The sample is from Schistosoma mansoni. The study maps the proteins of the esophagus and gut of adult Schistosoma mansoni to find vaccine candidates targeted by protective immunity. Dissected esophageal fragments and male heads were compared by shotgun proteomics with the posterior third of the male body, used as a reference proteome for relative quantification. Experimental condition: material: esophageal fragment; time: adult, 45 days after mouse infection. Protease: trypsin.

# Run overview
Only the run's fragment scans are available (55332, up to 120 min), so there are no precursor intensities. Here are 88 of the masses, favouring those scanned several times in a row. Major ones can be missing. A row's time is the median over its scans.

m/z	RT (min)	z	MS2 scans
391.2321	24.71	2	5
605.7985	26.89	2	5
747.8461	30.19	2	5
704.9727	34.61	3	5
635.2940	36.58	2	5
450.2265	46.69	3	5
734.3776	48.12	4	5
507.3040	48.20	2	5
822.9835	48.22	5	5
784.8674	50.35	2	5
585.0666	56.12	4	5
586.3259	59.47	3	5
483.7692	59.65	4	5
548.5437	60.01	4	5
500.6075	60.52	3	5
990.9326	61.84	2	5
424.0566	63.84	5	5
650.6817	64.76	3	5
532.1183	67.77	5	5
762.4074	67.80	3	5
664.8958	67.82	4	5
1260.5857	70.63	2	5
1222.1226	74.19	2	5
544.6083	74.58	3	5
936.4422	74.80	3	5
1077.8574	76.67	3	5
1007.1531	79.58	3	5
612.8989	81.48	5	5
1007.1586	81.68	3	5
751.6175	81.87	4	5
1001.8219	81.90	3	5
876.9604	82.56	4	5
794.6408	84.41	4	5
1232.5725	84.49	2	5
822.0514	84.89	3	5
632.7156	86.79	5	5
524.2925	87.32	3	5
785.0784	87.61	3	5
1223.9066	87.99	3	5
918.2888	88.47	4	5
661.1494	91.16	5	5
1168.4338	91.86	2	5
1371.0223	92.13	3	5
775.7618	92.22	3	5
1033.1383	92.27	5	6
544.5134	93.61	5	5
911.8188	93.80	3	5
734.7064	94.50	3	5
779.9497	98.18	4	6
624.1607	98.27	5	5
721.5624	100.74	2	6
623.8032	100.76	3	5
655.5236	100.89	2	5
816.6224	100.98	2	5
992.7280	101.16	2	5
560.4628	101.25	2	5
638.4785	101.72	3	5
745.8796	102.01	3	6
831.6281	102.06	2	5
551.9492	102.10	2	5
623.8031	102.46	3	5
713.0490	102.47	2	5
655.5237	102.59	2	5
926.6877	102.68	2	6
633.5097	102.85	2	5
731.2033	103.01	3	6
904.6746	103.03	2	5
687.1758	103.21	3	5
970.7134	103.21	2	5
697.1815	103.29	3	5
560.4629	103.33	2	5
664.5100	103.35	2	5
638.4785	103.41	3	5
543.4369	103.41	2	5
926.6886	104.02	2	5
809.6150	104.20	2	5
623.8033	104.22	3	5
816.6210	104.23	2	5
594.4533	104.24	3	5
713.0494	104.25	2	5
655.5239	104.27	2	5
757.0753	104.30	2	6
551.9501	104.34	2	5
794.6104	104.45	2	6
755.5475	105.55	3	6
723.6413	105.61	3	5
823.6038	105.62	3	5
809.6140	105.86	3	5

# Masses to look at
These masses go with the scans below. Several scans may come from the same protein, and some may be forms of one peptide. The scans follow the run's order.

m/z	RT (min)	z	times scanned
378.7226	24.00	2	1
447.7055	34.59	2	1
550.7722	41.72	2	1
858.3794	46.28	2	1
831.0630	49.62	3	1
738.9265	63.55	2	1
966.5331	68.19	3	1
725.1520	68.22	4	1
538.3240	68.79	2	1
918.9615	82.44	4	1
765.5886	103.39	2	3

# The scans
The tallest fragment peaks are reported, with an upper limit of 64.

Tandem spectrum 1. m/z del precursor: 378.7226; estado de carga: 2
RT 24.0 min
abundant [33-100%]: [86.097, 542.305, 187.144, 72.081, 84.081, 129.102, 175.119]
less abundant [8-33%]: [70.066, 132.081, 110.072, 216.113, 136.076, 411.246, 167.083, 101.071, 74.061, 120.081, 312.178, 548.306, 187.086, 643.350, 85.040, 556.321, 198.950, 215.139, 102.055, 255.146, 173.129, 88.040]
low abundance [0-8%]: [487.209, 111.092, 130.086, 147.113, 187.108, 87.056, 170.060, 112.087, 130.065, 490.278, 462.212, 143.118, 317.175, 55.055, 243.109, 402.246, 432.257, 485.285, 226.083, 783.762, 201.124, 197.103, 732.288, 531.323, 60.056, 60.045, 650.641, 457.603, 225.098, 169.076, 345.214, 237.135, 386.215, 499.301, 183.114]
First choice: TLGVNPR (prob. 90%)
Ion assignments: y1+ at 175.119, y3+ at 386.215, y4+ at 485.285, y5+ at 542.305, b2+ at 215.139, y2-NH3+ at 255.146, a1+ at 74.061, a2+ at 187.144, imm(P) at 70.066, imm(V) at 72.081, imm(L/I) at 86.097, imm(N) at 87.056, imm(R-NH3) at 112.087

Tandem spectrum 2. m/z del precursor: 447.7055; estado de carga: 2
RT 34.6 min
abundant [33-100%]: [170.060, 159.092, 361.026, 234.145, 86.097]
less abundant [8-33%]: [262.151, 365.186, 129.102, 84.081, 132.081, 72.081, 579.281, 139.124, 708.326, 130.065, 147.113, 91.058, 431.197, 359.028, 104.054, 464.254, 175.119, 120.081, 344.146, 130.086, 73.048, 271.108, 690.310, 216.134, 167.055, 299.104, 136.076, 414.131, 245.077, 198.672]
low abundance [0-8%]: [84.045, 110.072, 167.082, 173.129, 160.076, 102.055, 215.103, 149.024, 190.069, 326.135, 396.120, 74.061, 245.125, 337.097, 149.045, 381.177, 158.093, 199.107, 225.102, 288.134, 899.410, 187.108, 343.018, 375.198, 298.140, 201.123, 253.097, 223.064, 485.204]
First choice: WEDVMSK (prob. 99%)
Ion assignments: y1+ at 147.113, y2+ at 234.145, y3+ at 365.186, y4+ at 464.254, y5+ at 579.281, y6+ at 708.326, y1-H2O+ at 129.102, y1-NH3+ at 130.086, y2-H2O+ at 216.134, y6-H2O+ at 690.310, a2+ at 288.134, int. EDV-H2O at 326.135, int. EDV at 344.146, imm(V) at 72.081, imm(E-H2O) at 84.045, imm(K-NH3) at 84.081, imm(E) at 102.055, imm(M) at 104.054, imm(W) at 159.092

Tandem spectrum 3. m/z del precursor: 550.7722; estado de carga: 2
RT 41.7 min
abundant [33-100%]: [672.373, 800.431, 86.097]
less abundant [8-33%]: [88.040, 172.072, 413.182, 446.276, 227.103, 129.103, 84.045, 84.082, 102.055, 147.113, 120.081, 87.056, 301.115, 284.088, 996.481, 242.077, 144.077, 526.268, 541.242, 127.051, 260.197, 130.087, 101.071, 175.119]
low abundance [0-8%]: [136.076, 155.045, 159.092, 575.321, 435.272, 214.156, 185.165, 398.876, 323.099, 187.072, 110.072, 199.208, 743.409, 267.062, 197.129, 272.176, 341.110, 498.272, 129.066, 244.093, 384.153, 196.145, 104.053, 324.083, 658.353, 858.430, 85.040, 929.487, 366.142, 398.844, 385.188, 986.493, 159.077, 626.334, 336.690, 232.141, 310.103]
First choice: NGEGAPEWLK (prob. 99%)
Ion assignments: y1+ at 147.113, y2+ at 260.197, y3+ at 446.276, y4+ at 575.321, y5+ at 672.373, y5++ at 336.690, y6+ at 743.409, y7+ at 800.431, y9+ at 986.493, b2+ at 172.072, b3+ at 301.115, y1-H2O+ at 129.103, y1-NH3+ at 130.087, b2-NH3+ at 155.045, b3-NH3+ at 284.088, b4-NH3+ at 341.110, a1+ at 87.056, a2+ at 144.077, int. GA-CO at 101.071, int. GA at 129.066, int. GE-CO at 159.077, int. GE at 187.072, int. PE at 227.103, int. GEG at 244.093, int. PEW at 413.182, int. PEWL at 526.268, imm(E-H2O) at 84.045, imm(K-NH3) at 84.082, imm(L/I) at 86.097, imm(E) at 102.055, imm(W) at 159.092

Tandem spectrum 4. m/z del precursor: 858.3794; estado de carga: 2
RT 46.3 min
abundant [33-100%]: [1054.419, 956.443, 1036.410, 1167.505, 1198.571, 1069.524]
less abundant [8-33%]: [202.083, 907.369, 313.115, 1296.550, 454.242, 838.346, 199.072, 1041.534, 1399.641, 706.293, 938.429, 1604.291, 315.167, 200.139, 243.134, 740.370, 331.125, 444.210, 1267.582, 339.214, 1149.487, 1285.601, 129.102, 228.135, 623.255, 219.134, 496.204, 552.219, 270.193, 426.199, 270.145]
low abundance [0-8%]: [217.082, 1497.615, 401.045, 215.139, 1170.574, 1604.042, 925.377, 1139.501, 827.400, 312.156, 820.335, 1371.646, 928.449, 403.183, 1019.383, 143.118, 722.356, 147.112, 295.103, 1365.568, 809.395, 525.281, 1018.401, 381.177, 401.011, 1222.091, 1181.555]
First choice: RIS[Phospho]DATNSEIESNLS (prob. 98%)
Ion assignments: y2+ at 219.134, b2+ at 270.193, b4+ at 552.219, b5+ at 623.255, b7+ at 838.346, b8+ at 925.377, b9+ at 1054.419, b10+ at 1167.505, b11+ at 1296.550, b13+ at 1497.615, y3-H2O+ at 315.167, y4-NH3+ at 403.183, b3-H3PO4+ at 339.214, b4-H3PO4+ at 454.242, b5-H3PO4+ at 525.281, b6-H2O+ at 706.293, b7-H3PO4+ at 740.370, b7-H2O+ at 820.335, b8-H3PO4+ at 827.400, b8-H2O+ at 907.369, b9-H3PO4+ at 956.443, b9-H2O+ at 1036.410, b10-H3PO4+ at 1069.524, b10-H2O+ at 1149.487, b11-H3PO4+ at 1198.571, b12-H3PO4+ at 1285.601, b12-H2O+ at 1365.568, b13-H3PO4+ at 1399.641, parent-H3PO4++ at 809.395, int. SE-H2O at 199.072, int. NL-CO at 200.139, int. NS at 202.083, int. EI-CO at 215.139, int. SE at 217.082, int. NL at 228.135, int. EI at 243.134, int. NSE-H2O at 313.115, int. NSE at 331.125, int. NSEI at 444.210

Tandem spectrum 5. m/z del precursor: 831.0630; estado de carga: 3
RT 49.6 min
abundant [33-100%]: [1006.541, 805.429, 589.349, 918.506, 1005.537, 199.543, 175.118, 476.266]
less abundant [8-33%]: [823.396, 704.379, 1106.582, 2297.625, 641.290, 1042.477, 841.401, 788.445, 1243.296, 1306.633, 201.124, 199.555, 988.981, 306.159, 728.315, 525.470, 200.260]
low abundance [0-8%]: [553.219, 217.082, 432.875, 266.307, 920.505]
First choice: SSISHESISNNNDTSITDIGLMR (prob. 99%)
Ion assignments: y1+ at 175.118, y2+ at 306.159, y4+ at 476.266, y5+ at 589.349, y6+ at 704.379, y7+ at 805.429, y8+ at 918.506, y9+ at 1005.537, y10+ at 1106.582, b6+ at 641.290, b7+ at 728.315, b8+ at 841.401, b10+ at 1042.477, b8-H2O+ at 823.396, int. SI at 201.124, int. ES at 217.082

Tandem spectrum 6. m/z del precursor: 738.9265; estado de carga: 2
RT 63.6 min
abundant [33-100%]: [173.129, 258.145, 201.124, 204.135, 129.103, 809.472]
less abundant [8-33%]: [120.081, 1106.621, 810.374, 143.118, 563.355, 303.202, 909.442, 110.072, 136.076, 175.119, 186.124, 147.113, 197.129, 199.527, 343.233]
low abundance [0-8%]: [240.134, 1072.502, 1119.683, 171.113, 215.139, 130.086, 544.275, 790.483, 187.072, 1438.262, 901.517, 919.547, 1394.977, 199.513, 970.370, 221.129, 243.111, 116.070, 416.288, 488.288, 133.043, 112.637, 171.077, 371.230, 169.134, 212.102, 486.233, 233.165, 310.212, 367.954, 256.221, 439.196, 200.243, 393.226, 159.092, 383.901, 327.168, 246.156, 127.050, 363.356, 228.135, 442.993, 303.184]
First choice: SLGLSTQNIFLVGK (prob. 99%)
Ion assignments: y1+ at 147.113, y2+ at 204.135, y3+ at 303.202, y4+ at 416.288, y5+ at 563.355, y7+ at 790.483, y10+ at 1106.621, b2+ at 201.124, b3+ at 258.145, b4+ at 371.230, y1-H2O+ at 129.103, y1-NH3+ at 130.086, y2-H2O+ at 186.124, y8-NH3+ at 901.517, b3-H2O+ at 240.134, a2+ at 173.129, a4+ at 343.233, int. LG-CO at 143.118, int. LG at 171.113, int. NI at 228.135, int. QN at 243.111, int. NIFL at 488.288, imm(F) at 120.081

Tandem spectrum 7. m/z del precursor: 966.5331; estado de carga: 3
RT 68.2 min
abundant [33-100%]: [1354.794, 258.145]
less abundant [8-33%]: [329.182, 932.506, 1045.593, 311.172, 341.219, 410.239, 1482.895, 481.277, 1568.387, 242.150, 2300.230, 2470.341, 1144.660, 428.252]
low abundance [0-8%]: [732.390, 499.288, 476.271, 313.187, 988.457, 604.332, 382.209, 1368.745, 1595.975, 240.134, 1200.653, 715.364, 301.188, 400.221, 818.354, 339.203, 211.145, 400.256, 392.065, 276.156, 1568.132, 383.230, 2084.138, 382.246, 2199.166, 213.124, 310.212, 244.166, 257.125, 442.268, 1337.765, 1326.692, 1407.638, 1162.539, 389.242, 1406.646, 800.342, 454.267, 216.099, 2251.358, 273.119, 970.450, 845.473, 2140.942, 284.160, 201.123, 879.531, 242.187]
First choice: SVAAVAVTDSEGSQLKPLVISIQQSIEK (prob. 99%)
Ion assignments: y2+ at 276.156, y3+ at 389.242, y4+ at 476.271, y5+ at 604.332, y6+ at 732.390, y7+ at 845.473, y8+ at 932.506, y9+ at 1045.593, y10+ at 1144.660, y12+ at 1354.794, y13+ at 1482.895, y14+ at 1595.975, y21+ at 2300.230, y23+ at 2470.341, b3+ at 258.145, b4+ at 329.182, b5+ at 428.252, b6+ at 499.288, y6-NH3+ at 715.364, y12-NH3+ at 1337.765, b3-H2O+ at 240.134, b4-H2O+ at 311.172, b5-H2O+ at 410.239, b6-H2O+ at 481.277, a4+ at 301.188, a5+ at 400.256, int. VT at 201.123, int. PL at 211.145, int. SQ at 216.099, int. QL at 242.150, int. LK at 242.187, int. QQ at 257.125, int. GSQ at 273.119, int. PLV at 310.212, int. AAVA at 313.187, int. VAAV at 341.219, int. ISIQ at 442.268

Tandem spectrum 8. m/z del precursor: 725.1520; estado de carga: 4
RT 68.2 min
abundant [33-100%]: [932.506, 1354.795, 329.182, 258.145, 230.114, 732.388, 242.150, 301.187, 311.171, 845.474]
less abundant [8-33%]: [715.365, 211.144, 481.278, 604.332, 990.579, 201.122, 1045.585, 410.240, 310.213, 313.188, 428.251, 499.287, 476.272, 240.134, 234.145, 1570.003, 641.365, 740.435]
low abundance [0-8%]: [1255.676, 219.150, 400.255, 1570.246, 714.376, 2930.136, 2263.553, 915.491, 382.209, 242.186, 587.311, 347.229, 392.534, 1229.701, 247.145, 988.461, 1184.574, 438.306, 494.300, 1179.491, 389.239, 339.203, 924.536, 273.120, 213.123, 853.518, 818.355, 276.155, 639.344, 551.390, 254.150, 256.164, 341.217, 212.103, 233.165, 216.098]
The same neutral mass as scan 7, in a different charge state and at about the same time. The peaks in common include scan 7's y3+, y4+, y5+, y6+, y7+, y8+, y9+ and y12+.
First choice: SVAAVAVTDSEGSQLKPLVISIQQSIEK (prob. 90%)
Ion assignments: y2+ at 276.155, y3+ at 389.239, y4+ at 476.272, y5+ at 604.332, y6+ at 732.388, y7+ at 845.474, y8+ at 932.506, y9+ at 1045.585, y12+ at 1354.795, b3+ at 258.145, b4+ at 329.182, b5+ at 428.251, b6+ at 499.287, y6-H2O+ at 714.376, y6-NH3+ at 715.365, y15-H2O++ at 853.518, b3-H2O+ at 240.134, b4-H2O+ at 311.171, b5-H2O+ at 410.240, b6-H2O+ at 481.278, a4+ at 301.187, a5+ at 400.255, int. VT at 201.122, int. PL at 211.144, int. SQ at 216.098, int. QL at 242.150, int. LK at 242.186, int. GSQ at 273.120, int. PLV at 310.213, int. AAVA at 313.188, int. VAAV at 341.217, int. KPLV at 438.306
Looks chimeric with: TAGVVFGSPIQKHIVFFLSK [z=3] - b3+ at 230.114, y2+ at 234.145, y3+ at 347.229, y4+ at 494.300, y5+ at 641.365, y6+ at 740.435, y8+ at 990.579

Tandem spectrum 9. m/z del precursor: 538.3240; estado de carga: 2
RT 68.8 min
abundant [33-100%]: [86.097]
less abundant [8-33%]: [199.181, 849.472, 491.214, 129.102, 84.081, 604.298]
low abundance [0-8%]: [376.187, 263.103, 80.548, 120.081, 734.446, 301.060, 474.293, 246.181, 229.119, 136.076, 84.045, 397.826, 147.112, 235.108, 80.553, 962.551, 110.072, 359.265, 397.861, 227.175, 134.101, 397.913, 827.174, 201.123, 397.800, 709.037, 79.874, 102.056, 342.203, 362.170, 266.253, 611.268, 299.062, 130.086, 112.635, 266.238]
First choice: IIDFIDIVK (prob. 99%)
Ion assignments: y1+ at 147.112, y2+ at 246.181, y3+ at 359.265, y4+ at 474.293, y6+ at 734.446, y7+ at 849.472, y8+ at 962.551, b2+ at 227.175, b3+ at 342.203, y1-H2O+ at 129.102, y1-NH3+ at 130.086, a2+ at 199.181, int. ID-CO at 201.123, int. ID at 229.119, int. DF-CO at 235.108, int. DF at 263.103, int. IDF at 376.187, int. DFID at 491.214, imm(K-NH3) at 84.081, imm(L/I) at 86.097, imm(F) at 120.081

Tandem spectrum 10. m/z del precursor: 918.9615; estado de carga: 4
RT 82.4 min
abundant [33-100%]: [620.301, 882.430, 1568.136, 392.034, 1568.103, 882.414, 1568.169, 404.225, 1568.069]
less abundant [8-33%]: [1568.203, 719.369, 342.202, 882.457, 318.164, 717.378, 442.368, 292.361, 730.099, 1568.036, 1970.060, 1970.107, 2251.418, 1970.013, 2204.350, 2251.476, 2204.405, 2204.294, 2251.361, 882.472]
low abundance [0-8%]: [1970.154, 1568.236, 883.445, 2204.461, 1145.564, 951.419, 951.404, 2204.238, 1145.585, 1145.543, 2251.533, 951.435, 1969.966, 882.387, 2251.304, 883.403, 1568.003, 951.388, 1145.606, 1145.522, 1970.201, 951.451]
First choice: IIDFIDIVKDSITGSDYKPEEDPSIYVSEATGR (prob. 60%)
Ion assignments: y4+ at 404.225, y6+ at 620.301, y7+ at 719.369, y8+ at 882.430, b3+ at 342.202, b6+ at 717.378

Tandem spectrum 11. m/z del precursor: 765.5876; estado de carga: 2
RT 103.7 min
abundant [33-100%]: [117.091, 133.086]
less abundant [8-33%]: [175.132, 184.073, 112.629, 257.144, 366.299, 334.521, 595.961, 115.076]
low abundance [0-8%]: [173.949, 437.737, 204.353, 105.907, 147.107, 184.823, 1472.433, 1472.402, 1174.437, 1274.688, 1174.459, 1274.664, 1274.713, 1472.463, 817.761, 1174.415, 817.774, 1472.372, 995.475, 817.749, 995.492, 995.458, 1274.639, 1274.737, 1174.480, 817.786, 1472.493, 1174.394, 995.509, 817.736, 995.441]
First choice: not identified

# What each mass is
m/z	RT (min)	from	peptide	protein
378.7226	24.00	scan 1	TLGVNPR	Ribonucloprotein (G4LXZ2)
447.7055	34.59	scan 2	WEDVMSK	Clathrin light chain (G4VQS3)
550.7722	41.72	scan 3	NGEGAPEWLK	Clathrin light chain (G4VQS3)
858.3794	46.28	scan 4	RIS[Phospho]DATNSEIESNLS	Clathrin light chain (G4VQS3)
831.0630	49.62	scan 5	SSISHESISNNNDTSITDIGLMR	DDHD domain-containing protein (A0A5K4FA65)
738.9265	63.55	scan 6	SLGLSTQNIFLVGK	DDHD domain-containing protein (A0A5K4FA65)
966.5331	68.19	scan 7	SVAAVAVTDSEGSQLKPLVISIQQSIEK	Ribonucloprotein (G4LXZ2)
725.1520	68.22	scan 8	SVAAVAVTDSEGSQLKPLVISIQQSIEK	Ribonucloprotein (G4LXZ2)
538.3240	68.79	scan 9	IIDFIDIVK	DDHD domain-containing protein (A0A5K4FA65)
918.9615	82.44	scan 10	IIDFIDIVKDSITGSDYKPEEDPSIYVSEATGR (uncertain)	DDHD domain-containing protein (A0A5K4FA65), if the peptide is right
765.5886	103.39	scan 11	unlabelled	-

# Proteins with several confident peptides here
- Scans 1, 7 and 8: 2 peptides of Ribonucloprotein (G4LXZ2). These scans cover residues 2-8 and 97-124 of its 127 residues.
- Scans 2, 3 and 4: 3 peptides of Clathrin light chain (G4VQS3). These scans cover residues 28-44 and 80-94 of its 94 residues.
- Scans 5, 6 and 9: 3 peptides of DDHD domain-containing protein (A0A5K4FA65). These scans cover residues 137-145, 588-610 and 1207-1220 of its 1310 residues. Scan 10 may belong here too.